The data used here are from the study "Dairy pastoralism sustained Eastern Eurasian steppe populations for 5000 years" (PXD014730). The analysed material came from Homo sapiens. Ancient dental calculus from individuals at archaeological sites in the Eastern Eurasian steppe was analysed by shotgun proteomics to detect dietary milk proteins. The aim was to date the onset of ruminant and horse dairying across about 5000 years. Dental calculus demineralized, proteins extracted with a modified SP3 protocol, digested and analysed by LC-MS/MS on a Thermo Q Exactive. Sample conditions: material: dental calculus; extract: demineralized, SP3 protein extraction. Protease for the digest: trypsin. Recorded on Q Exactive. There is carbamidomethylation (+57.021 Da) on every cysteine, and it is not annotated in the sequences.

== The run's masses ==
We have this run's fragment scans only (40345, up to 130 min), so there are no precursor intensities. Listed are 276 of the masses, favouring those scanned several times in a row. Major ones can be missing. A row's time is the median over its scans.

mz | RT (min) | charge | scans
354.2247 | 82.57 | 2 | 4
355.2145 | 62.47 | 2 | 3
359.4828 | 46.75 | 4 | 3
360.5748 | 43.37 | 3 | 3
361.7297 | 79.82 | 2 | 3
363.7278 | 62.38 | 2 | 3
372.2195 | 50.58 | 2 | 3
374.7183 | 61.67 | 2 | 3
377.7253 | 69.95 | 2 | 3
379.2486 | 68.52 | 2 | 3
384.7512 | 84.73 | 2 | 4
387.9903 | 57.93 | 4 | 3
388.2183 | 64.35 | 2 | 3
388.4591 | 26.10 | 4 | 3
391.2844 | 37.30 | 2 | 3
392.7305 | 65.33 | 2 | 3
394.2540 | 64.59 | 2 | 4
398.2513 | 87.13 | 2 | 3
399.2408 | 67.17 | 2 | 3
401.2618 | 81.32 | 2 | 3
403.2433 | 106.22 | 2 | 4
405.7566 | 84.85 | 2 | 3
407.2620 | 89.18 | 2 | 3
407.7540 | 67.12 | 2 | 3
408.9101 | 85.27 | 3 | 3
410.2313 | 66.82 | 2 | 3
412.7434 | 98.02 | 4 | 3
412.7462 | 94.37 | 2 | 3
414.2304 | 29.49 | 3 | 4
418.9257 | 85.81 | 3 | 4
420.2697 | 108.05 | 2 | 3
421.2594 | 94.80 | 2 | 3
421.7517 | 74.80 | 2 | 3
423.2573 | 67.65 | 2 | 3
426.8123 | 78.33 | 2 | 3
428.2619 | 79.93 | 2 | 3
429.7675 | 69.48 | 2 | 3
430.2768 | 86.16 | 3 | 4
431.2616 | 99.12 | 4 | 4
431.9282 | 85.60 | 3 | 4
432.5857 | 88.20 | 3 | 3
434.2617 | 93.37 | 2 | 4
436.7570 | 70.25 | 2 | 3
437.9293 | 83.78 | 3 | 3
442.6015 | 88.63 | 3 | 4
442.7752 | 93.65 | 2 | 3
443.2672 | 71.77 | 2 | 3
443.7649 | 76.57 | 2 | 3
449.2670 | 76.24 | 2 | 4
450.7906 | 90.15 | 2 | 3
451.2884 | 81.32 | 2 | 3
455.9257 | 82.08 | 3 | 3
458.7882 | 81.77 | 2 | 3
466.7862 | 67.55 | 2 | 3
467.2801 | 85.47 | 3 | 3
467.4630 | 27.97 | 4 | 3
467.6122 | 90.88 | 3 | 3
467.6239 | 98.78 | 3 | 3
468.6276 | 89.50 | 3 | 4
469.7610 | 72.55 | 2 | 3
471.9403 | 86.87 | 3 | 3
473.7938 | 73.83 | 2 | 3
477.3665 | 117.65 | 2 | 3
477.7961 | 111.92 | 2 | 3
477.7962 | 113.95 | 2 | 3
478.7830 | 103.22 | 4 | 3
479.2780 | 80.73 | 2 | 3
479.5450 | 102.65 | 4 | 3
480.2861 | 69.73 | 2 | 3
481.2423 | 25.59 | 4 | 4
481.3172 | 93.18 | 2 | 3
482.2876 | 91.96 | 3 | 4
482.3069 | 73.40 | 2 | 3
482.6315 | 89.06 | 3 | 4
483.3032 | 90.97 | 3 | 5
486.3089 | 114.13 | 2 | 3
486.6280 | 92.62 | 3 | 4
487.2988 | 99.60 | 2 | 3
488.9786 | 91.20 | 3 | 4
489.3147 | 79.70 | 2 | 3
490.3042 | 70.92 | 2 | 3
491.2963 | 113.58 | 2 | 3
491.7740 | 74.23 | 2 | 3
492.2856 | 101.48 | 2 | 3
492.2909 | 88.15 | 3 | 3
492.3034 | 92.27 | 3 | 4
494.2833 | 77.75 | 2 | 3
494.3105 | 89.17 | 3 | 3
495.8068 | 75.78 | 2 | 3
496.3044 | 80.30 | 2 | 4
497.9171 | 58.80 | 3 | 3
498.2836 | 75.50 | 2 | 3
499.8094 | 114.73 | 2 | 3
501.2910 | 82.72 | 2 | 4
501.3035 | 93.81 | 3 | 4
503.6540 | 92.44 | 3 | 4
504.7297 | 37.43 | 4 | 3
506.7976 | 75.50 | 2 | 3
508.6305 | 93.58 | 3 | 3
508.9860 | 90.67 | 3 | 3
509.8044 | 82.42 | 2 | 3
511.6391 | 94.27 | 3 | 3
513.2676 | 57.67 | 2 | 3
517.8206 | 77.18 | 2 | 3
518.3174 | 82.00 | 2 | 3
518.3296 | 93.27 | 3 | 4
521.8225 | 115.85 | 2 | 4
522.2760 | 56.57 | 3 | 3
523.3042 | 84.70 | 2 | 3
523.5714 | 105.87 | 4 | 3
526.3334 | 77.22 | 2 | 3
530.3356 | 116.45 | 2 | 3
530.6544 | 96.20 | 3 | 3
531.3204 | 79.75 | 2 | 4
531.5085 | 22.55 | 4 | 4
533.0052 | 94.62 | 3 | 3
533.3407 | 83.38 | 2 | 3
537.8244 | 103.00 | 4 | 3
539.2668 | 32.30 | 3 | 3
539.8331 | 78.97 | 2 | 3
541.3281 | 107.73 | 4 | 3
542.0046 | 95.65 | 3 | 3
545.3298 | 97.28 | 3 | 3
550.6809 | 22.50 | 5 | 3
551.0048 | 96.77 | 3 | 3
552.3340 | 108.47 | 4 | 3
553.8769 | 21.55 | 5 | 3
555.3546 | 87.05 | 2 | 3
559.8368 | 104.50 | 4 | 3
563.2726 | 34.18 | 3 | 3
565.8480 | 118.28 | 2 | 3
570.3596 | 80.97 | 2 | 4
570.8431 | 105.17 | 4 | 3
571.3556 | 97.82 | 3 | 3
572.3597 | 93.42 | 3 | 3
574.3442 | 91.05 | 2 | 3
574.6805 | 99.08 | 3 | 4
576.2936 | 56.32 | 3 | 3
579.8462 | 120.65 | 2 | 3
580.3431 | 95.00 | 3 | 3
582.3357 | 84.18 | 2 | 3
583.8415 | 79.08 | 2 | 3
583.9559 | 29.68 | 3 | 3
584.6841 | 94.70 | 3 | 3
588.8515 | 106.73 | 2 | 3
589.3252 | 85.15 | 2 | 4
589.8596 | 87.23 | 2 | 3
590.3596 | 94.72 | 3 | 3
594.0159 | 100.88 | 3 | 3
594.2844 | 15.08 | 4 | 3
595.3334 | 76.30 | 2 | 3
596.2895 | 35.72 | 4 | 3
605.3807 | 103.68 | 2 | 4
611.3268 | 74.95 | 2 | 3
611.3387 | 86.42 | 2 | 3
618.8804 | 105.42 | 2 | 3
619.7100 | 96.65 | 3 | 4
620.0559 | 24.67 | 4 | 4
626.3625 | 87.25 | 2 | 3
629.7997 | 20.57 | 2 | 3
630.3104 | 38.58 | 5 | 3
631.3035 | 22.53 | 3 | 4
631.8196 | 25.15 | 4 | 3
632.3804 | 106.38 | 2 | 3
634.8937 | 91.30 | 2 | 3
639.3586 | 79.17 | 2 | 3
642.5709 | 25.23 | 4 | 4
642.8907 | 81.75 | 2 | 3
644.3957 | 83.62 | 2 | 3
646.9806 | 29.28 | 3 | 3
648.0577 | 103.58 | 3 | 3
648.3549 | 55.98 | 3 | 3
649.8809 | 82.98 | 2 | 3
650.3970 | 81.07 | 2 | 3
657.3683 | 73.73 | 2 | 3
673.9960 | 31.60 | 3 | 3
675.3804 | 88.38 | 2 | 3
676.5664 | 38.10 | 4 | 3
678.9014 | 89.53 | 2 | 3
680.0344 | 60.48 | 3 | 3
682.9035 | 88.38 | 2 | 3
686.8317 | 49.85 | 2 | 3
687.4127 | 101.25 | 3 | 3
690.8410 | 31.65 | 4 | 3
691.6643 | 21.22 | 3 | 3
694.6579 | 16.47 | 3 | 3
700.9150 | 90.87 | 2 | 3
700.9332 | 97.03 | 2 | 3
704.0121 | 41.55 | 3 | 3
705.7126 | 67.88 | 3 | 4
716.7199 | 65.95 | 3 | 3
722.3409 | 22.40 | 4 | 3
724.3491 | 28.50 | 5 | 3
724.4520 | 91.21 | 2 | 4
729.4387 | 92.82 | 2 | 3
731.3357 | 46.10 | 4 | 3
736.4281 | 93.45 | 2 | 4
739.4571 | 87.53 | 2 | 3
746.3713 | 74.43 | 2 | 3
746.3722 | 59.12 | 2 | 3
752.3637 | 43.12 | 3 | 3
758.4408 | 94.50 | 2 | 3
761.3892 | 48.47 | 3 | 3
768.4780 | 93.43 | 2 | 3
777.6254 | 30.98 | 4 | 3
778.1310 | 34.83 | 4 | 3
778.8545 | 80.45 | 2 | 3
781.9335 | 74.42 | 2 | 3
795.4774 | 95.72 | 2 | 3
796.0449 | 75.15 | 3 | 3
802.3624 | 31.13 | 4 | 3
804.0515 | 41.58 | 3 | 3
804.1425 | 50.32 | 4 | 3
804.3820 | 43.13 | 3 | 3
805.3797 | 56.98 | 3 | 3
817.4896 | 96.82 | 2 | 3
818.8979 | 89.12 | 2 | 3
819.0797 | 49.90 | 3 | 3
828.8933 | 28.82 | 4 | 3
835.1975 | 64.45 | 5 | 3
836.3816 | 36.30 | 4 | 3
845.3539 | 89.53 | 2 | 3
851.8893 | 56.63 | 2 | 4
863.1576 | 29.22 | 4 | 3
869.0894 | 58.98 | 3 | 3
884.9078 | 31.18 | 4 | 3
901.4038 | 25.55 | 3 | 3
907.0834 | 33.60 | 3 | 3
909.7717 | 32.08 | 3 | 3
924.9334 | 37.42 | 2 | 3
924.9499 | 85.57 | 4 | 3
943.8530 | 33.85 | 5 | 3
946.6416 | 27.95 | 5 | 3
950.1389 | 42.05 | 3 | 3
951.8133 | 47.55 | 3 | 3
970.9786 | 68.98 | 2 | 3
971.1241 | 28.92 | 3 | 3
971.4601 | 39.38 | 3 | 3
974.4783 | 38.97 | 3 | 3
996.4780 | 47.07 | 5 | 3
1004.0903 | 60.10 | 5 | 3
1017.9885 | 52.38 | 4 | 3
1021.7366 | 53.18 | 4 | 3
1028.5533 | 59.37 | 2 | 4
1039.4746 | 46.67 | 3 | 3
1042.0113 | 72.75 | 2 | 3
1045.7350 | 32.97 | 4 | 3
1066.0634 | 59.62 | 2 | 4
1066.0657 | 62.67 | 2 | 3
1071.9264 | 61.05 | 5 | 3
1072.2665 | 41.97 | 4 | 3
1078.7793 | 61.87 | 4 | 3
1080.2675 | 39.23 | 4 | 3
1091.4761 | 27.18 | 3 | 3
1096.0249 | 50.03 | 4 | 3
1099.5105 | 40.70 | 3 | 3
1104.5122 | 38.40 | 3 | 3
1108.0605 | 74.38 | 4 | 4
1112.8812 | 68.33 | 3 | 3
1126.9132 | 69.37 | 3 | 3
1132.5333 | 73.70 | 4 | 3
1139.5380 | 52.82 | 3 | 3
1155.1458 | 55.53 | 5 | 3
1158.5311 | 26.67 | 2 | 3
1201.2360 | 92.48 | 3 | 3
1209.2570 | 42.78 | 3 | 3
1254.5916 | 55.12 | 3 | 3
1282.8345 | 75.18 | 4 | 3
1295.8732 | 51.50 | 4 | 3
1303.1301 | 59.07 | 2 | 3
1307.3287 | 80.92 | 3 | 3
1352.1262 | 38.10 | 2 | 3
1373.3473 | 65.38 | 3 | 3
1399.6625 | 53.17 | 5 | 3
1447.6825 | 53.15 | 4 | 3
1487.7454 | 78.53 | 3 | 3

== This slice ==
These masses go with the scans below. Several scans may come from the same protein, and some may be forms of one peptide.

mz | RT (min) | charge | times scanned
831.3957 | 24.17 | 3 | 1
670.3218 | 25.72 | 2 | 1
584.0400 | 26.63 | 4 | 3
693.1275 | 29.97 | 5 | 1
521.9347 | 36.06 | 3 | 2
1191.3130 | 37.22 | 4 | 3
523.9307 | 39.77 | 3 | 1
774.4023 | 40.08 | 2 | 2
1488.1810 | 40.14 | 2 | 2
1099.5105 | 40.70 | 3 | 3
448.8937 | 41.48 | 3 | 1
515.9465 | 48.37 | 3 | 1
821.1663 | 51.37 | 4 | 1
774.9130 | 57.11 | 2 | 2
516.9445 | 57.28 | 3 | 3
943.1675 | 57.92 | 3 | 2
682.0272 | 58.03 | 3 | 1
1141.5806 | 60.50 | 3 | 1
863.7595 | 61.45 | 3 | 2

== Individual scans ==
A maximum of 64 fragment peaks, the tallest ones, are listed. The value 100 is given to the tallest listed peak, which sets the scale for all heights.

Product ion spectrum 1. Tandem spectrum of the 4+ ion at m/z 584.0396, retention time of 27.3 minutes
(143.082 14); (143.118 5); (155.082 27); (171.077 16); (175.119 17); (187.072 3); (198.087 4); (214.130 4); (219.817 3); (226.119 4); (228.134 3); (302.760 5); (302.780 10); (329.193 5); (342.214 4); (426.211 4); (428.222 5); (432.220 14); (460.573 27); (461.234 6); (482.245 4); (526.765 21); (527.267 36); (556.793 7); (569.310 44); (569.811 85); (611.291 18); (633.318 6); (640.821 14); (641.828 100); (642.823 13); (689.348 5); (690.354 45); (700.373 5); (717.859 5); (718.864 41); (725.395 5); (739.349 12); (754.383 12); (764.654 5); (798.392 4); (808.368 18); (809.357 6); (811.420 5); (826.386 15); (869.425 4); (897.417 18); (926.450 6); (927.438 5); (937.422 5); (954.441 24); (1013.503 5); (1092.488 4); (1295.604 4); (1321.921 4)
Marked peaks: y1 (175.119), y4 (432.220), y11^2+ (556.793), y13^2+ (641.828), y13^3+ (428.222), y14^2+ (690.354), y14^3+ (460.573), y15^2+ (718.864), y16^2+ (754.383), y20^2+ (926.450), b2 (214.130), b5 (482.245), b6 (611.291), b8 (739.349), b9 (826.386), b10 (897.417), b11 (954.441), y13-NH3^2+ (633.318), b9-H2O (808.368), b9-NH3 (809.357), b11-NH3 (937.422), a10 (869.425), internal-P[Oxidation]G-CO (143.082), internal-GP (155.082), internal-P[Oxidation]G (171.077), internal-GE (187.072), internal-AGP (226.119)
Proposed peptide: RGPNGEAGSAGPP[Oxidation]GPP[Oxidation]GLRGSP[Oxidation]GSR
Estimated confidence: 35%

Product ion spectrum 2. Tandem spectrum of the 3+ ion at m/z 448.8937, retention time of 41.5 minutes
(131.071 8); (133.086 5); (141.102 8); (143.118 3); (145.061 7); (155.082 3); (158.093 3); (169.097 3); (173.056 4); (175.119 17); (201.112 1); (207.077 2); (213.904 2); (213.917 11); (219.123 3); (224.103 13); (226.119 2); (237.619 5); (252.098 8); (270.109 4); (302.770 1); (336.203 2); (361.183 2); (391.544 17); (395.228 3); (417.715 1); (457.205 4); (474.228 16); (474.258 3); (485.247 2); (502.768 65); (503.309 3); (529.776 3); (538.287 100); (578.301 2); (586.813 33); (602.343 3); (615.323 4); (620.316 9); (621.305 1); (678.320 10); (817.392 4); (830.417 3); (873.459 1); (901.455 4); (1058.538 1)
Marked peaks: y1 (175.119), y3 (361.183), y4 (474.228), y4^2+ (237.619), y5 (621.305), y6 (678.320), y7^2+ (417.715), y8^2+ (474.258), y9^2+ (502.768), y10^2+ (538.287), y11^2+ (586.813), y11^3+ (391.544), y12^2+ (615.323), b2 (173.056), b3 (270.109), y1-NH3 (158.093), y4-NH3 (457.205), y7-NH3 (817.392), y10-NH3 (1058.538), y10-NH3^2+ (529.776), y11-NH3^2+ (578.301), b3-H2O (252.098), a2 (145.061), internal-PA-CO (141.102), internal-GP (155.082), internal-PA (169.097), internal-GPA (226.119)
Proposed peptide: DGPAGLRGFP[Oxidation]GER
Estimated confidence: 90%

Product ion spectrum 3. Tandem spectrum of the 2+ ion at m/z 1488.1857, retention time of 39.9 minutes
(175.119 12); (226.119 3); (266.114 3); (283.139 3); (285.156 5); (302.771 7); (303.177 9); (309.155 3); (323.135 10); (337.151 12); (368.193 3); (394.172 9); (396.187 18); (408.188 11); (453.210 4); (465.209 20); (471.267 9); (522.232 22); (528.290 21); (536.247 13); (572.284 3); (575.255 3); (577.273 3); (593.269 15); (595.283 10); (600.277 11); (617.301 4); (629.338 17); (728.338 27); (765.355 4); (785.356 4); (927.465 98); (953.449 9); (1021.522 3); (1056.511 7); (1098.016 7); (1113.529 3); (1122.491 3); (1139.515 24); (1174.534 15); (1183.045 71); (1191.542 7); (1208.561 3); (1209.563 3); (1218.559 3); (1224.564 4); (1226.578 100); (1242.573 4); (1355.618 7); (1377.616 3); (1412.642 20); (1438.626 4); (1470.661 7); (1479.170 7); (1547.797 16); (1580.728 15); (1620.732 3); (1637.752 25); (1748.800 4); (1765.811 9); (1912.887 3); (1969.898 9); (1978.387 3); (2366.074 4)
Marked peaks: y1 (175.119), y3 (303.177), y5 (471.267), y6 (528.290), y7 (629.338), y10 (927.465), y11 (1056.511), y12 (1113.529), y13 (1226.578), y14 (1355.618), y15 (1412.642), y17 (1580.728), y18 (1637.752), y19 (1765.811), y20 (1912.887), y21 (1969.898), y23^2+ (1098.016), y25^2+ (1183.045), y26^2+ (1218.559), b19 (1620.732), y13-H2O (1208.561), y25-NH3^2+ (1174.534), b3-H2O (266.114), b4-H2O (323.135), b5-H2O (394.172), b6-H2O (465.209), b7-H2O (522.232), b8-H2O (593.269), b16-H2O (1377.616), p-H2O^2+ (1479.170), internal-PQ (226.119), internal-GPQ (283.139), internal-P[Oxidation]GPQ (396.187), internal-P[Oxidation]GPQG (453.210), internal-P[Oxidation]GPQGF (600.277), y13-H2O iso1 (1209.563)
Proposed peptide: GP[Oxidation]P[Oxidation]GAAGAP[Oxidation]GPQGFQGPAGEP[Oxidation]GEP[Oxidation]GQTGPAGAR
Estimated confidence: 65%
Runners-up: GP[Oxidation]P[Oxidation]GAAGAPGP[Oxidation]QGFQGPAGEP[Oxidation]GEP[Oxidation]GQTGPAGAR (confidence 5%)

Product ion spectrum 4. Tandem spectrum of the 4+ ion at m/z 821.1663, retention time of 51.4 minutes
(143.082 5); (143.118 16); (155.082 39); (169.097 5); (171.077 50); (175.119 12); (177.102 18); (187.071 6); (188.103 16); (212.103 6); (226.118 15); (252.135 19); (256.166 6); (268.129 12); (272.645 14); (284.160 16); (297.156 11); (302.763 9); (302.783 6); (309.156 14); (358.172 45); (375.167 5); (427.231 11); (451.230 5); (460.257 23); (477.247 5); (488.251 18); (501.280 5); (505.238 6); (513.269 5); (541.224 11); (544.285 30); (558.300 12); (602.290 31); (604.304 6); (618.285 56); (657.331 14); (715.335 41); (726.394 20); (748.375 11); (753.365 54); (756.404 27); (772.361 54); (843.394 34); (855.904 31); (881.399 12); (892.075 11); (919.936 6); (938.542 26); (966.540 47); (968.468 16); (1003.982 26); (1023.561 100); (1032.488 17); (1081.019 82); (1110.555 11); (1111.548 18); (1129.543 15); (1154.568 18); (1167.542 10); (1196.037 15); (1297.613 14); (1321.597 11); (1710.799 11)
Marked peaks: none
Proposed peptide: unassigned

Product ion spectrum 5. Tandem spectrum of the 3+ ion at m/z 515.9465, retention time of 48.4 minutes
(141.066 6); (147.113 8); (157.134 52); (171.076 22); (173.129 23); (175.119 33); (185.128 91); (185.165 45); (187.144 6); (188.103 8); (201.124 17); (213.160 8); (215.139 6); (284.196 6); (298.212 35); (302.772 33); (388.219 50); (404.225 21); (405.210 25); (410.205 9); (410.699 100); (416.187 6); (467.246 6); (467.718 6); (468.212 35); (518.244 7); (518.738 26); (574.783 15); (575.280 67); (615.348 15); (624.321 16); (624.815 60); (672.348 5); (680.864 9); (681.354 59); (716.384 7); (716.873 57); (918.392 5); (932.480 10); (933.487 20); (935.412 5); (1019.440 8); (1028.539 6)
Marked peaks: y1 (175.119), y3 (405.210), y7^2+ (410.699), y8 (935.412), y8^2+ (468.212), y9^2+ (518.738), y10^2+ (575.280), y11^2+ (624.815), y12^2+ (681.354), y13^2+ (716.873), b2 (185.128), b3 (298.212), y8-NH3 (918.392), y9-NH3 (1019.440), y12-H2O^2+ (672.348), a2 (157.134), internal-LV-CO (185.165), internal-IT-CO (187.144), internal-LV (213.160), internal-IT (215.139), internal-ALV (284.196), internal-DGRS (416.187)
Proposed peptide: IALVITDGRSDTQ[Deamidated]R
Estimated confidence: 95%

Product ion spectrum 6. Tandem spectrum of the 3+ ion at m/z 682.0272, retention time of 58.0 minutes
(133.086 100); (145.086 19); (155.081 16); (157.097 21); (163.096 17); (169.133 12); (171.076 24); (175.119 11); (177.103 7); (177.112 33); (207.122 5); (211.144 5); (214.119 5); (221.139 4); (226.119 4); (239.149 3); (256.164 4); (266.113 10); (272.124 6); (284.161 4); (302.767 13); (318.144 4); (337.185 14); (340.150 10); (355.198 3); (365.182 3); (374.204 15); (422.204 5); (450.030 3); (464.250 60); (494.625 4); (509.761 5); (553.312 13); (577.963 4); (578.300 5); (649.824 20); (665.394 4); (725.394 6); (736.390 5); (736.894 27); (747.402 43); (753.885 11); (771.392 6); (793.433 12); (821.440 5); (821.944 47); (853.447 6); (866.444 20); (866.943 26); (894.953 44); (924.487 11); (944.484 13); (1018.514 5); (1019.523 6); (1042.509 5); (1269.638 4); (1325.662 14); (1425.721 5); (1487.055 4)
Marked peaks: y4 (464.250), y7 (747.402), y7^2+ (374.204), y10 (1018.514), y10^2+ (509.761), y15^2+ (753.885), y17^2+ (866.444), y18^2+ (894.953), y19^2+ (944.484), b2 (157.097), b3 (256.164), b19-H2O^2+ (866.943), internal-P[Oxidation]GT (272.124), internal-P[Oxidation]GL (284.161), internal-GFP[Oxidation] (318.144), y10 iso1 (1019.523)
Proposed peptide: GVVGPQGARGFP[Oxidation]GTP[Oxidation]GLP[Oxidation]GFK
Estimated confidence: 40%

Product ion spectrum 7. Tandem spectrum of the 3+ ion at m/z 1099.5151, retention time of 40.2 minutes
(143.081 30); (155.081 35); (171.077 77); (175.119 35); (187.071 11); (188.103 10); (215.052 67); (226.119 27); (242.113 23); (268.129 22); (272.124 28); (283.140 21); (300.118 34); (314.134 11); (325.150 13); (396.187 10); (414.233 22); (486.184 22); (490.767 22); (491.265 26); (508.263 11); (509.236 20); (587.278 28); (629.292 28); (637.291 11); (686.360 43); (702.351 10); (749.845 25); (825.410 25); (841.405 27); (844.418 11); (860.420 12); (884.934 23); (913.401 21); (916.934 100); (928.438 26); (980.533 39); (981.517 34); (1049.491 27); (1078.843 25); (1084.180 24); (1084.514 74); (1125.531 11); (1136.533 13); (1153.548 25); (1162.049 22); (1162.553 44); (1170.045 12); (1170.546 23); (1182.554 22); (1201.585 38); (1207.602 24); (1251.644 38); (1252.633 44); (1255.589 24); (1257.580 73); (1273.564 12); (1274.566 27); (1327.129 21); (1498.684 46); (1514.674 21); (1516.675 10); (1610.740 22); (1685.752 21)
Marked peaks: b2 (155.081), y13-H2O (1207.602), b29-H2O^2+ (1274.566)
Proposed peptide: GPTGDDGPKGN[Deamidated]PGPVGFPGDPGPPGEGGPRGQDGAK
Estimated confidence: 20%
Runners-up: GPTGDDGPKGNPGPVGFPGDPGPPGEGGPRGQDGAK selected as M+1 (confidence 15%); MAAQGYGYYRTVIFSAMFGGYSLYYFNR (confidence 10%); GPTGDDGPKGNPGPVGFPGDPGPPGEGGPRGQ[Deamidated]DGAK (confidence 5%)

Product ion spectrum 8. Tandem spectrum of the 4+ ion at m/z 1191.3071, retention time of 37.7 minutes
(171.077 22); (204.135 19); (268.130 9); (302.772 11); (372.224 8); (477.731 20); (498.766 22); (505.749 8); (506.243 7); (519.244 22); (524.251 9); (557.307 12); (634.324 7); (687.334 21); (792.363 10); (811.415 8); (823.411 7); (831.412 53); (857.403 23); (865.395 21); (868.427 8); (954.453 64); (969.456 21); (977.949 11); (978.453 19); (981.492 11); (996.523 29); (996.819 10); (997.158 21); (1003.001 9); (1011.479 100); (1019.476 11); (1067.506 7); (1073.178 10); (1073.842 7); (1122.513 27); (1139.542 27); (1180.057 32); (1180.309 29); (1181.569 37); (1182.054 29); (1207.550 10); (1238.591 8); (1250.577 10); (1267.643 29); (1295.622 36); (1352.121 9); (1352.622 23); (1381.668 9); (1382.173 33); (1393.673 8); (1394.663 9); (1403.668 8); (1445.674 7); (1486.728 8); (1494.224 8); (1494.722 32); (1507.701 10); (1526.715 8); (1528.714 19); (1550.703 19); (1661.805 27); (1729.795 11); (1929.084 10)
Marked peaks: y4 (524.251), y8 (1011.479), y8^2+ (506.243), y19^2+ (1122.513), y26-H2O^2+ (1550.703), b21-H2O^2+ (1250.577)
Proposed peptide: YWPQEAGEYAVHVLCNSEDIRLSPFM[Oxidation]ADIRDAPQDFHPDR selected as M+1
Estimated confidence: 30%
Runners-up: YWPQEAGEYAVHVLCNSEDIRLSP[Oxidation]FMADIRDAPQDFHPDR selected as M+1 (confidence 10%); YWP[Oxidation]QEAGEYAVHVLCNSEDIRLSPFMADIRDAPQDFHPDR selected as M+1 (confidence 5%); YW[Oxidation]PQEAGEYAVHVLCNSEDIRLSPFMADIRDAPQDFHPDR selected as M+1 (confidence 5%)

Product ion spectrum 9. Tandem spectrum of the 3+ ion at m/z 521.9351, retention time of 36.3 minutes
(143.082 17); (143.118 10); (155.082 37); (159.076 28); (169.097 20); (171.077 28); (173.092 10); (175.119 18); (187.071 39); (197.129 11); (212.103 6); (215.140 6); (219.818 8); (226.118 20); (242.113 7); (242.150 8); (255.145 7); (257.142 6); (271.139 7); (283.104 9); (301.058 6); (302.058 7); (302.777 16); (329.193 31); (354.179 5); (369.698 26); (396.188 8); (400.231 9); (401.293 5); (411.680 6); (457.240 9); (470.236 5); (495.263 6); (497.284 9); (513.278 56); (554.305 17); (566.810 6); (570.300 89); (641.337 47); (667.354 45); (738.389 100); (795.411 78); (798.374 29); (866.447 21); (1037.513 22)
Marked peaks: y1 (175.119), y3 (329.193), y4 (400.231), y5 (513.278), y5^2+ (257.142), y6 (570.300), y7 (641.337), y8 (738.389), y8^2+ (369.698), y9 (795.411), y10 (866.447), y12 (1037.513), b2 (187.071), y2-NH3 (255.145), a2 (159.076), internal-GP[Oxidation]-CO (143.082), internal-GP (155.082), internal-PA (169.097), internal-GP[Oxidation] (171.077), internal-AGP (226.118), internal-AGP[Oxidation] (242.113), internal-IGA (242.150), internal-VGN (271.139)
Proposed peptide: GEIGAVGNAGPAGP[Oxidation]AGPR
Estimated confidence: 90%

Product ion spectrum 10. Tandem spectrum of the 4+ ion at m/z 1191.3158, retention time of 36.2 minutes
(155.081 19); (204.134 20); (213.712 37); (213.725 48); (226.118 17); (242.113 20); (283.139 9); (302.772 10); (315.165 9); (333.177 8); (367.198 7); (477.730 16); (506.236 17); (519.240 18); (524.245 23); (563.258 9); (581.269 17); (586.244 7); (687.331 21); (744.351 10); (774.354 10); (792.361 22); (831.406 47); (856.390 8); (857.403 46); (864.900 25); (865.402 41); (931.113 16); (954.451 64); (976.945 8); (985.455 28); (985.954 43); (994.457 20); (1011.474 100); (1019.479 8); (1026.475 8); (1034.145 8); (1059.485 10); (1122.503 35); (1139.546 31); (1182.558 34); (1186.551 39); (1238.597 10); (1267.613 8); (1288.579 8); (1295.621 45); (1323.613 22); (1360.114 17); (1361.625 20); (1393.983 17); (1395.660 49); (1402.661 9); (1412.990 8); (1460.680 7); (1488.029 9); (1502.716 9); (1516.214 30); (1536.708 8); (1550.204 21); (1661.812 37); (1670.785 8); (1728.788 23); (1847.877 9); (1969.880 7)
Marked peaks: y8 (1011.474), y8^2+ (506.236), y32^3+ (1267.613), y8-NH3 (994.457), p-H2O^4+ (1186.551)
Proposed peptide: YWPQEAGEYAVHVLCNSEDIRLSPFM[Oxidation]ADIRDAPQDFHPDR selected as M+1
Estimated confidence: 25%
Runners-up: YWP[Oxidation]QEAGEYAVHVLCNSEDIRLSPFMADIRDAPQDFHPDR selected as M+1 (confidence 10%); YWPQEAGEYAVHVLCNSEDIRLSP[Oxidation]FMADIRDAPQDFHPDR selected as M+1 (confidence 10%); YW[Oxidation]PQEAGEYAVHVLCNSEDIRLSPFMADIRDAPQDFHPDR selected as M+1 (confidence 5%)

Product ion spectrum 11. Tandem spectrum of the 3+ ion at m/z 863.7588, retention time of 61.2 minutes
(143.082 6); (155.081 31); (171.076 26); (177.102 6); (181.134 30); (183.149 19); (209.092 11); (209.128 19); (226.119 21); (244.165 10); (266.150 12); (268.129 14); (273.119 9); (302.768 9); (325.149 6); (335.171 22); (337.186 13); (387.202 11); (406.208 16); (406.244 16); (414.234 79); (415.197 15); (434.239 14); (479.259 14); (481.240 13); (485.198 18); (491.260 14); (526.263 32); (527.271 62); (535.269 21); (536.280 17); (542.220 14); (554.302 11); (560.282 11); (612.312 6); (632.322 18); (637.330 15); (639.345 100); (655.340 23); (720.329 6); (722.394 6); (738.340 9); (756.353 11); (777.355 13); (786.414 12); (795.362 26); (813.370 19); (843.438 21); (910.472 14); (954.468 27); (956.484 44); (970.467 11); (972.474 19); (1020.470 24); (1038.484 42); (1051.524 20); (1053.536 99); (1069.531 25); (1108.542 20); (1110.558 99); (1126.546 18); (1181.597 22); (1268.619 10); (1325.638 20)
Marked peaks: y2 (244.165), y4 (414.234), y7 (639.345), y8 (786.414), y9 (843.438), y10 (956.484), y11 (1053.536), y11^2+ (527.271), y12 (1110.558), y13 (1181.597), y14 (1268.619), y15 (1325.638), b9 (756.353), b10 (813.370), b13 (1038.484), b6-H2O (485.198), b7-H2O (542.220), b9-H2O (738.340), b10-H2O (795.362), b13-H2O (1020.470), internal-GP[Oxidation]-CO (143.082), internal-GP (155.081), internal-GP[Oxidation] (171.076), internal-GPA (226.119), internal-GPP[Oxidation] (268.129), internal-GSAG (273.119), internal-GPP[Oxidation]G (325.149), internal-PP[Oxidation]GF (415.197), internal-PVGPAG (479.259)
Proposed peptide: GSDGSVGPVGPAGP[Oxidation]IGSAGPP[Oxidation]GFPGAP[Oxidation]GPK
Estimated confidence: 40%

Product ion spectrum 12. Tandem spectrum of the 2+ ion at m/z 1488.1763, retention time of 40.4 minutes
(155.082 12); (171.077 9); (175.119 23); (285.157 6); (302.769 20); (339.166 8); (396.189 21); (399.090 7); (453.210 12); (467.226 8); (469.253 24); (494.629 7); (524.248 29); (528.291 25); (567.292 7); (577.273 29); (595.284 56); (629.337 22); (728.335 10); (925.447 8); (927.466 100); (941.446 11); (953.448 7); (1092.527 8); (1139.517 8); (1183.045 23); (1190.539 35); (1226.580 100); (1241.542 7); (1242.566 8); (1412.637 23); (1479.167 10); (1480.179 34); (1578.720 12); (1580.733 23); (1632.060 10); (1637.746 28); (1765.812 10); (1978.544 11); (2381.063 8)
Marked peaks: y1 (175.119), y6 (528.291), y7 (629.337), y10 (927.466), y13 (1226.580), y15 (1412.637), y17 (1580.733), y18 (1637.746), y19 (1765.812), y25 (2381.063), b2 (155.082), b5 (396.189), b6 (467.226), b7 (524.248), b8 (595.284), b8-H2O (577.273), a8 (567.292), p-H2O^2+ (1479.167), internal-P[Oxidation]G (171.077), internal-PP[Oxidation]GA (339.166)
Proposed peptide: GPP[Oxidation]GAAGAP[Oxidation]GP[Oxidation]QGFQGPAGEP[Oxidation]GEP[Oxidation]GQTGPAGAR
Estimated confidence: 35%

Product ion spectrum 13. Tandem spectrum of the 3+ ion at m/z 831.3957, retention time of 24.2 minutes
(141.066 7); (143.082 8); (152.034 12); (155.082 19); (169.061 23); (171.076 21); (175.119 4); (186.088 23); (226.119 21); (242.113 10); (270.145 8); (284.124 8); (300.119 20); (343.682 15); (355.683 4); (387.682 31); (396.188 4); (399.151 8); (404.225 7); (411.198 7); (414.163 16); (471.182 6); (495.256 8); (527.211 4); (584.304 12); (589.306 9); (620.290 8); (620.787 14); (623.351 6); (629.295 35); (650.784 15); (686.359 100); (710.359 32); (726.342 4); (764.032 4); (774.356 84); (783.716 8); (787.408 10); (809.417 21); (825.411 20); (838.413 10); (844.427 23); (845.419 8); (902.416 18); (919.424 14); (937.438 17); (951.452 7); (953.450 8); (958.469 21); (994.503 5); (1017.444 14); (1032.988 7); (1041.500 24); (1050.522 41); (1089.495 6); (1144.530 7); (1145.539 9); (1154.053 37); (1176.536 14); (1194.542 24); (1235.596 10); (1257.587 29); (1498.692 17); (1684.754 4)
Marked peaks: y1 (175.119), y4 (404.225), y6 (589.306), y7 (686.359), y7^2+ (343.682), y8 (787.408), y9 (844.427), y10 (958.469), y12 (1144.530), y13 (1257.587), y13^2+ (629.295), y16 (1498.692), y18 (1684.754), y22^2+ (1041.500), y25^2+ (1154.053), b2 (186.088), b5 (411.198), b11 (994.503), b14 (1235.596), y13-H2O^2+ (620.290), y13-NH3^2+ (620.787), y22-NH3^2+ (1032.988), y25-NH3^2+ (1145.539), b2-NH3 (169.061), internal-P[Oxidation]G-CO (143.082), internal-PG (155.082), internal-P[Oxidation]G (171.076), internal-QP (226.119), internal-GAP[Oxidation] (242.113), internal-P[Oxidation]GV (270.145), internal-GEP[Oxidation] (300.119), internal-PGAP[Oxidation]G (396.188), internal-P[Oxidation]GEN (414.163), internal-P[Oxidation]GENG (471.182), internal-PGAP[Oxidation]GV (495.256), internal-P[Oxidation]GVKGE (584.304)
Proposed peptide: GQPGAP[Oxidation]GVKGEP[Oxidation]GAP[Oxidation]GENGTPGQTGAR
Estimated confidence: 70%

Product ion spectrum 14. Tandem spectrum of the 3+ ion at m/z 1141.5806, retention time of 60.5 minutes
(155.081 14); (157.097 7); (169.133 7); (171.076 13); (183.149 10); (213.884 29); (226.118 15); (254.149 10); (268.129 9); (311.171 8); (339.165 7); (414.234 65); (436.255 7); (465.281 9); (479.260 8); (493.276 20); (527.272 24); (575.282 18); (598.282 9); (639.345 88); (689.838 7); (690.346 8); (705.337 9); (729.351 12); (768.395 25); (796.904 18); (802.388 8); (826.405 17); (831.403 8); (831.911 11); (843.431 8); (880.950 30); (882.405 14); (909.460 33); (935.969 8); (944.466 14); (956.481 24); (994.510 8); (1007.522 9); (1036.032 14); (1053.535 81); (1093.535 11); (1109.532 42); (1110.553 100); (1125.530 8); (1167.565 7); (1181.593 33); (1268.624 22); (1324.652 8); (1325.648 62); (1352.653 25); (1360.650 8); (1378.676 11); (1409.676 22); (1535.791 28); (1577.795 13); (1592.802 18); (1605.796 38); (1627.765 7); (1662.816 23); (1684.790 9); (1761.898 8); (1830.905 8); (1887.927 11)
Marked peaks: y4 (414.234), y7 (639.345), y9 (843.431), y10 (956.481), y11 (1053.535), y11^2+ (527.272), y12 (1110.553), y13 (1181.593), y14 (1268.624), y15 (1325.648), y17 (1535.791), y17^2+ (768.395), y18 (1592.802), y18^2+ (796.904), y20^2+ (880.950), y21^2+ (909.460), y23^2+ (1007.522), y24^2+ (1036.032), b2 (157.097), b12 (994.510), b13 (1109.532), b16 (1352.653), b17 (1409.676), b17^2+ (705.337), b19 (1605.796), b20 (1662.816), b20^2+ (831.911), b22 (1830.905), b23 (1887.927), b23^2+ (944.466), y9-NH3 (826.405), y12-NH3 (1093.535), a16 (1324.652), a19 (1577.795), internal-GP (155.081), internal-P[Oxidation]G (171.076), internal-GPA (226.118), internal-VGP (254.149), internal-P[Oxidation]GP (268.129), internal-GPVG (311.171), internal-AP[Oxidation]GP (339.165), internal-PAGPI (436.255), internal-PVGPAG (479.260), internal-PAGPIG (493.276)
Proposed peptide: VGAP[Oxidation]GPAGARGSDGSVGPVGPAGPIGSAGPP[Oxidation]GFPGAP[Oxidation]GPK
Estimated confidence: 35%

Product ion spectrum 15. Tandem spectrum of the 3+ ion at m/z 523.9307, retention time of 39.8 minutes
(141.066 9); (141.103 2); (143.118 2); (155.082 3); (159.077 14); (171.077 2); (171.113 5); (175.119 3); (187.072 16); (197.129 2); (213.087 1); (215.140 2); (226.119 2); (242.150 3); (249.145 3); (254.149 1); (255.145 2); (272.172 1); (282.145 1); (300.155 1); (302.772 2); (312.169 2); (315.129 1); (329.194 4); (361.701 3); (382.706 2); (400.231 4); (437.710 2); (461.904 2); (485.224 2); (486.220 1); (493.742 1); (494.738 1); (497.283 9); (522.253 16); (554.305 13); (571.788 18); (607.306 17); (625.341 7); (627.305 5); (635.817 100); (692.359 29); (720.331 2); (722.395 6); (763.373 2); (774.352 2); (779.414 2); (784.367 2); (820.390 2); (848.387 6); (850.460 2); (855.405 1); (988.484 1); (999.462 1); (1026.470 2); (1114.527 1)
Marked peaks: none
Proposed peptide: no reliable match

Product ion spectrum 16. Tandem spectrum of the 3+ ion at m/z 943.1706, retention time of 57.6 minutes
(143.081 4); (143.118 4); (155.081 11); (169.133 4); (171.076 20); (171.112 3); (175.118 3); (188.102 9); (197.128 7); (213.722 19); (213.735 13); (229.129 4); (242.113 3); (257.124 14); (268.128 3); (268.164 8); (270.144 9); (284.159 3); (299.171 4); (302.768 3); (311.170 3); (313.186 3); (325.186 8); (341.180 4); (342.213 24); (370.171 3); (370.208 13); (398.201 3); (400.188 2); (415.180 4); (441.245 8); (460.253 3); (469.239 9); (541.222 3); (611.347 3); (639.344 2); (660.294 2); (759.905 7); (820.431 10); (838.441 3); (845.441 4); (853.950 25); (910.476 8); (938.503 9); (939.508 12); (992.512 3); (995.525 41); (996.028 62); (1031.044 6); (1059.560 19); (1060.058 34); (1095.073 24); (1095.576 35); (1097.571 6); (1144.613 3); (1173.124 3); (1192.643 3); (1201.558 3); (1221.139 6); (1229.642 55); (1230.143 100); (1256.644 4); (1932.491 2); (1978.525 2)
Marked peaks: y1 (175.118), y13 (1097.571), y19^2+ (853.950), y22^2+ (995.525), y23^2+ (1031.044), y24^2+ (1059.560), y25^2+ (1095.073), y26^2+ (1144.613), y27^2+ (1173.124), y28^2+ (1229.642), b4 (257.124), b5 (370.208), b8 (639.344), b11 (838.441), y2-NH3 (229.129), y14-H2O (1192.643), y17-H2O^2+ (759.905), y19-NH3^2+ (845.441), y28-NH3^2+ (1221.139), b11-H2O (820.431), a5 (342.213), a8 (611.347), internal-GAP[Oxidation] (242.113), internal-P[Oxidation]GP (268.128), internal-P[Oxidation]GV (270.144), internal-GLP[Oxidation] (284.159), internal-VAGA (299.171), internal-GPVG (311.170), internal-AAGL (313.186), internal-PVGA (325.186), internal-GLP[Oxidation]G (341.180), internal-P[Oxidation]GVAG (398.201), internal-P[Oxidation]GVAGA (469.239), y22^2+ iso1 (996.028), y24^2+ iso1 (1060.058), y25^2+ iso1 (1095.576), y28^2+ iso1 (1230.143)
Proposed peptide: GAAGLP[Oxidation]GVAGAP[Oxidation]GLP[Oxidation]GP[Oxidation]RGIP[Oxidation]GPVGAAGATGAR
Estimated confidence: 35%

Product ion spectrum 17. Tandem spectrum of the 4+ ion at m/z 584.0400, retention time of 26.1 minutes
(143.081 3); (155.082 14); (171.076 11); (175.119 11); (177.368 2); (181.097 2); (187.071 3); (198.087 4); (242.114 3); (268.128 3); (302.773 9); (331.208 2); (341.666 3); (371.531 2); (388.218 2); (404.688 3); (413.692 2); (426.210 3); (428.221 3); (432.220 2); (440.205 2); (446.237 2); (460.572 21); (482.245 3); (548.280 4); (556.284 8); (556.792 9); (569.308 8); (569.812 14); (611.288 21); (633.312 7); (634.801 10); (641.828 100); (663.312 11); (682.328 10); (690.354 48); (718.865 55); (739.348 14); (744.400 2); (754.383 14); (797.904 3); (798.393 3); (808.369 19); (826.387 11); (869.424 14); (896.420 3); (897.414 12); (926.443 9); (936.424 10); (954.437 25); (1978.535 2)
Marked peaks: y1 (175.119), y4 (432.220), y11^2+ (556.792), y11^3+ (371.531), y13^2+ (641.828), y13^3+ (428.221), y14^2+ (690.354), y14^3+ (460.572), y15^2+ (718.865), y16^2+ (754.383), y17^2+ (797.904), y20^2+ (926.443), b5 (482.245), b6 (611.288), b7 (682.328), b7^2+ (341.666), b8 (739.348), b9^2+ (413.692), b10 (897.414), b11 (954.437), y11-NH3^2+ (548.280), y13-NH3^2+ (633.312), b9-H2O (808.369), b9-H2O^2+ (404.688), b10-H2O^2+ (440.205), b11-H2O (936.424), a10 (869.424), internal-P[Oxidation]G-CO (143.081), internal-GP (155.082), internal-P[Oxidation]G (171.076), internal-GE (187.071), internal-GPP[Oxidation] (268.128)
Proposed peptide: RGPNGEAGSAGPP[Oxidation]GPP[Oxidation]GLRGSP[Oxidation]GSR
Estimated confidence: 35%

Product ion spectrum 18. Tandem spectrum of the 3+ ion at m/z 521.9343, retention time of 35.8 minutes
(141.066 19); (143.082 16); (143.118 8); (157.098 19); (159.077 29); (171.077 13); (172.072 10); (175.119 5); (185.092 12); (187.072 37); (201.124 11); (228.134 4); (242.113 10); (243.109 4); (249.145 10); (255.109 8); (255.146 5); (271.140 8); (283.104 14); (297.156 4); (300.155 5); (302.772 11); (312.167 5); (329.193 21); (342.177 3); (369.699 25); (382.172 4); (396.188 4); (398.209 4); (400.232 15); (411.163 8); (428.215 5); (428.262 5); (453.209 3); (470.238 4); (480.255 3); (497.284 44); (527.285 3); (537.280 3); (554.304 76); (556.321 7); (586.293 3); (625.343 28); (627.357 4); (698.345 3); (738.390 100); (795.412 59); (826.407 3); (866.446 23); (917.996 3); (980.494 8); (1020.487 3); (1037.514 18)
The same precursor as scan 9. A modification may sit on another residue here, which would move the fragments between the two sites. The peaks in common include that scan's y1, y3, y4, y8, y8^2+, y9, y10 and y12.
Marked peaks: y1 (175.119), y3 (329.193), y4 (400.232), y5 (497.284), y5^2+ (249.145), y6 (554.304), y7 (625.343), y8 (738.390), y8^2+ (369.699), y9 (795.412), y9^2+ (398.209), y10 (866.446), y11 (980.494), y12 (1037.514), b2 (187.072), b3 (300.155), b5 (428.215), b6 (527.285), b8 (698.345), b10 (826.407), y2-NH3 (255.146), y3-NH3 (312.167), y5-NH3 (480.255), y6-NH3 (537.280), y12-NH3 (1020.487), a2 (159.077), internal-GP[Oxidation]-CO (143.082), internal-VG (157.098), internal-GP[Oxidation] (171.077), internal-GN (172.072), internal-P[Oxidation]A (185.092), internal-GAV (228.134), internal-AGP[Oxidation] (242.113), internal-GNA (243.109), internal-VGN (271.140), internal-AGPA (297.156), internal-AVGN (342.177)
Proposed peptide: GEIGAVGNAGP[Oxidation]AGPAGPR
Estimated confidence: 90%

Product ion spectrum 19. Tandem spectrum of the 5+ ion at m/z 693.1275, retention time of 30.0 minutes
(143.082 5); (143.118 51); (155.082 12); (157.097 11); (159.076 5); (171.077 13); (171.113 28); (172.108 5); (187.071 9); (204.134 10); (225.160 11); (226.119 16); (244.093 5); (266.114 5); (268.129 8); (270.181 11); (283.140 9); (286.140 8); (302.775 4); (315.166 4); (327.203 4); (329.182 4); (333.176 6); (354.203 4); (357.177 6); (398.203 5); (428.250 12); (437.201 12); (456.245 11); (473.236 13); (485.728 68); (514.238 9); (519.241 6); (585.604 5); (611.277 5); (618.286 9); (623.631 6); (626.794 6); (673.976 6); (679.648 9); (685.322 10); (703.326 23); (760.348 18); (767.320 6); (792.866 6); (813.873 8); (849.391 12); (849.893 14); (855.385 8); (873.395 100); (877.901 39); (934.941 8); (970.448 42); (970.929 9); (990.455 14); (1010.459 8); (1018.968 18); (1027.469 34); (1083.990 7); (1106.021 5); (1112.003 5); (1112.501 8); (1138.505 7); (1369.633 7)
Marked peaks: none
Proposed peptide: no confident match

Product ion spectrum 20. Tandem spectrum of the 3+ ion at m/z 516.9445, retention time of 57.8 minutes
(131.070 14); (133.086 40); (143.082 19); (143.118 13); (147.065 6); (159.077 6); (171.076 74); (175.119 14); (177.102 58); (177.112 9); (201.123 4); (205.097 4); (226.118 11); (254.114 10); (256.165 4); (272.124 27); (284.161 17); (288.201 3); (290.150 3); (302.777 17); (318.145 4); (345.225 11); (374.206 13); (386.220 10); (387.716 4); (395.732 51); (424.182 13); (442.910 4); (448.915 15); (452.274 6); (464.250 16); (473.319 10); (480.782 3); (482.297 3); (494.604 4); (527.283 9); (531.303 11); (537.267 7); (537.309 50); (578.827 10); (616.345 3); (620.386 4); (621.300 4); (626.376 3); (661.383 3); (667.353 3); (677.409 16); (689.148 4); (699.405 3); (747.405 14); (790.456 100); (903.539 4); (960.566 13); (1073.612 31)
Marked peaks: y1 (175.119), y2 (288.201), y3 (345.225), y4 (473.319), y5 (620.386), y6 (677.409), y7 (790.456), y7^2+ (395.732), y8 (903.539), y8^2+ (452.274), y9 (960.566), y9^2+ (480.782), y10 (1073.612), y10^2+ (537.309), y12^2+ (616.345), y13^3+ (448.915), b2 (205.097), b3 (318.145), y11-H2O^2+ (578.827), a2 (177.102), a3 (290.150), internal-P[Oxidation]G-CO (143.082), internal-GT (159.077), internal-P[Oxidation]G (171.076), internal-P[Oxidation]GT-H2O (254.114), internal-P[Oxidation]GT (272.124), internal-P[Oxidation]GL (284.161)
Proposed peptide: GFP[Oxidation]GTP[Oxidation]GLP[Oxidation]GFKGIR
Estimated confidence: 90%

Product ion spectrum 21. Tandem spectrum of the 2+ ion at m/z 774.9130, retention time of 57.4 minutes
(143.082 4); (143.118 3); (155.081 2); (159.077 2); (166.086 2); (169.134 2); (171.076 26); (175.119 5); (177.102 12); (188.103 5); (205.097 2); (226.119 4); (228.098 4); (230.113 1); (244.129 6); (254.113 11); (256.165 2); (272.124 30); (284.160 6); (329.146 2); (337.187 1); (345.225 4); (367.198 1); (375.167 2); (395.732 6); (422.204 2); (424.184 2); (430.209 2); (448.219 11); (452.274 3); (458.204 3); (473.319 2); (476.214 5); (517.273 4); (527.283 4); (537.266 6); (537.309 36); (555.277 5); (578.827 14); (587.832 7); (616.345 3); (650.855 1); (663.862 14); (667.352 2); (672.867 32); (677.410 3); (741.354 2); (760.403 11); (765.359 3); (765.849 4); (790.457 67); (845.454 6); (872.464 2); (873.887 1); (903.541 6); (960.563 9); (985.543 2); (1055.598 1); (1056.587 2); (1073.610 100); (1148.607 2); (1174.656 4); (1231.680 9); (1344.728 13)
The same neutral mass as scan 20, at another charge and at about the same time. The peaks in common include scan 20's y7, y7^2+, y8, y8^2+, y9, y10, y10^2+ and y12^2+.
Marked peaks: y1 (175.119), y3 (345.225), y4 (473.319), y6 (677.410), y7 (790.457), y7^2+ (395.732), y8 (903.541), y8^2+ (452.274), y9 (960.563), y10 (1073.610), y10^2+ (537.309), y11 (1174.656), y11^2+ (587.832), y12 (1231.680), y12^2+ (616.345), y13 (1344.728), y13^2+ (672.867), b2 (205.097), b4 (375.167), b5 (476.214), y10-NH3 (1056.587), y11-H2O^2+ (578.827), y13-H2O^2+ (663.862), b5-H2O (458.204), b8-H2O (741.354), a2 (177.102), a5 (448.219), internal-P[Oxidation]G-CO (143.082), internal-GT (159.077), internal-P[Oxidation]G (171.076), internal-P[Oxidation]GT-H2O (254.113), internal-P[Oxidation]GT (272.124), internal-P[Oxidation]GL (284.160), internal-GTP[Oxidation]G (329.146), internal-P[Oxidation]GTP[Oxidation]GL (555.277)
Proposed peptide: GFP[Oxidation]GTP[Oxidation]GLP[Oxidation]GFKGIR
Estimated confidence: 90%

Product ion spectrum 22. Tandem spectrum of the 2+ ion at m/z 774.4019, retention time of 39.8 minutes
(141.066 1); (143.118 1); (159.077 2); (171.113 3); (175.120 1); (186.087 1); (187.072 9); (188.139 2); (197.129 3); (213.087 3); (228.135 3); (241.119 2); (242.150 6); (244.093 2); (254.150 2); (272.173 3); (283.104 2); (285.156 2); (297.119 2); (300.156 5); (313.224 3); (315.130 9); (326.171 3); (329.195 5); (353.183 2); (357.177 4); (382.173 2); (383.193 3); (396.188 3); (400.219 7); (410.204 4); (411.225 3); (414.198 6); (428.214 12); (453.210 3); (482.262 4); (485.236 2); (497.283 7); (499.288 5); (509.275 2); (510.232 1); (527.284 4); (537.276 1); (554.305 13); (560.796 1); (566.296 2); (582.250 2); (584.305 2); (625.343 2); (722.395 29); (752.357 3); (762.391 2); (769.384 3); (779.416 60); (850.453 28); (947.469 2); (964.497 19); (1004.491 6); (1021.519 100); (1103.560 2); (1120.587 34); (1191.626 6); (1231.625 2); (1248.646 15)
Compared with scan 18, this peptide measures about 15.99 Da lighter. The peaks in common include that scan's b3, b5, b6, y1, y3, y5, y6 and y7. Shifted by that mass: that scan's y8 to 722.395, y9 to 779.416, y10 to 850.453, y11 to 964.497, y12 to 1021.519.
Marked peaks: y1 (175.120), y2 (272.173), y3 (329.195), y5 (497.283), y6 (554.305), y7 (625.343), y8 (722.395), y9 (779.416), y10 (850.453), y11 (964.497), y12 (1021.519), y13 (1120.587), y13^2+ (560.796), y14 (1191.626), y15 (1248.646), b2 (187.072), b3 (300.156), b4 (357.177), b5 (428.214), b6 (527.284), b7 (584.305), b9 (769.384), y6-NH3 (537.276), y9-NH3 (762.391), y11-NH3 (947.469), y12-NH3 (1004.491), y13-NH3 (1103.560), y15-NH3 (1231.625), b5-H2O (410.204), b6-H2O (509.275), b7-H2O (566.296), b9-NH3 (752.357), a2 (159.077), a5 (400.219), a6 (499.288), internal-IG-CO (143.118), internal-IG (171.113), internal-NA (186.087), internal-GAV (228.135), internal-IGA (242.150), internal-GAVG (285.156)
Proposed peptide: GEIGAVGNAGPAGPAGPR
Estimated confidence: 99%

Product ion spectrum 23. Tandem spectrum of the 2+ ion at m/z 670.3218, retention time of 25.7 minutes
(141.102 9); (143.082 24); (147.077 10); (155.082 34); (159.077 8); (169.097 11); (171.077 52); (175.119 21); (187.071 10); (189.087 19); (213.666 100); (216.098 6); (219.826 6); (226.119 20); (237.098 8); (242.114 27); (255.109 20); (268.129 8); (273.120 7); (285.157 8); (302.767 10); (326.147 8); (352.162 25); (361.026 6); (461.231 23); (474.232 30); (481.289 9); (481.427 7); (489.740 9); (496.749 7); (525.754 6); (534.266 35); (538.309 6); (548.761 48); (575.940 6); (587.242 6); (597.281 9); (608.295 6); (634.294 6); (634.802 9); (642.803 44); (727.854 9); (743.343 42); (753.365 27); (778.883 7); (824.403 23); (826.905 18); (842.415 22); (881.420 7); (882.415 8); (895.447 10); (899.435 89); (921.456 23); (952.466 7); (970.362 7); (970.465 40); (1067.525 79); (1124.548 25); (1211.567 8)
Marked peaks: y2 (147.077), y7 (587.242), y8 (743.343), y9 (842.415), y10 (899.435), y11 (970.465), y12 (1067.525), y12^2+ (534.266), y13 (1124.548), y14 (1211.567), b3 (216.098), b4 (273.120), y9-H2O (824.403), y10-H2O (881.420), y10-NH3 (882.415), y11-H2O (952.466), y12-NH3^2+ (525.754), b4-H2O (255.109), b5-H2O (352.162), internal-PA-CO (141.102), internal-GP (155.082), internal-AS (159.077), internal-PA (169.097), internal-DA (187.071), internal-GPA (226.119), internal-SGP (242.114), internal-GPNG (326.147), internal-PAGVR (481.289), internal-PAGVRG (538.309)
Proposed peptide: GASGPAGVRGPNGDAG
Estimated confidence: 99%

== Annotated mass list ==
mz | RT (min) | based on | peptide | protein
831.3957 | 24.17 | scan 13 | GQPGAP[Oxidation]GVKGEP[Oxidation]GAP[Oxidation]GENGTPGQTGAR (uncertain) | COL1A2, if the peptide is right
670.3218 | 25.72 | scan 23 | GASGPAGVRGPNGDAG | COL1A2
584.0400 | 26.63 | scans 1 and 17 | RGPNGEAGSAGPP[Oxidation]GPP[Oxidation]GLRGSP[Oxidation]GSR (only a guess) | COL1A2, if the peptide is right
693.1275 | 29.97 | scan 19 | unknown | -
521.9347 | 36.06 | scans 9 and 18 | GEIGAVGNAGP[Oxidation]AGPAGPR | COL1A2
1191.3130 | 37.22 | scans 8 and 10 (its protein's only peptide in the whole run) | YWPQEAGEYAVHVLCNSEDIRLSPFM[Oxidation]ADIRDAPQDFHPDR selected as M+1 (only a guess) | FLNA, if the peptide is right (rests on one peptide)
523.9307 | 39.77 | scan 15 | unknown | -
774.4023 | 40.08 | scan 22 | GEIGAVGNAGPAGPAGPR | COL1A2
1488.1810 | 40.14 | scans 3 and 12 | GP[Oxidation]P[Oxidation]GAAGAP[Oxidation]GPQGFQGPAGEP[Oxidation]GEP[Oxidation]GQTGPAGAR (uncertain) | COL1A2, if the peptide is right
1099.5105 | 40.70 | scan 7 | GPTGDDGPKGN[Deamidated]PGPVGFPGDPGPPGEGGPRGQDGAK (only a guess) | COL11A2, if the peptide is right
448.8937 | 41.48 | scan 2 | DGPAGLRGFP[Oxidation]GER | COL11A2 (or a close relative)
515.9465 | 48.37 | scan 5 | IALVITDGRSDTQ[Deamidated]R | COL6A1
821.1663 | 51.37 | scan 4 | unknown | -
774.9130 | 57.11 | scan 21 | GFP[Oxidation]GTP[Oxidation]GLP[Oxidation]GFKGIR | COL1A2
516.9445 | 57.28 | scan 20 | GFP[Oxidation]GTP[Oxidation]GLP[Oxidation]GFKGIR | COL1A2
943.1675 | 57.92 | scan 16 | GAAGLP[Oxidation]GVAGAP[Oxidation]GLP[Oxidation]GP[Oxidation]RGIP[Oxidation]GPVGAAGATGAR (only a guess) | COL1A2, if the peptide is right
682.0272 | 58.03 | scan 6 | GVVGPQGARGFP[Oxidation]GTP[Oxidation]GLP[Oxidation]GFK (only a guess) | COL1A2, if the peptide is right
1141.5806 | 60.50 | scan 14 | VGAP[Oxidation]GPAGARGSDGSVGPVGPAGPIGSAGPP[Oxidation]GFPGAP[Oxidation]GPK (only a guess) | COL1A2, if the peptide is right
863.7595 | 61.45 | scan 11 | GSDGSVGPVGPAGP[Oxidation]IGSAGPP[Oxidation]GFPGAP[Oxidation]GPK (only a guess) | COL1A2, if the peptide is right

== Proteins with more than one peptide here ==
- Scans 9, 18, 20, 21, 22 and 23: 3 peptides of Collagen alpha-2(I) chain (COL1A2, P08123). These scans cover residues 166-180, 265-282 and 424-439 of its 1366 residues. Scans 1, 3, 6, 11, 12, 13, 14, 16 and 17 may belong here too.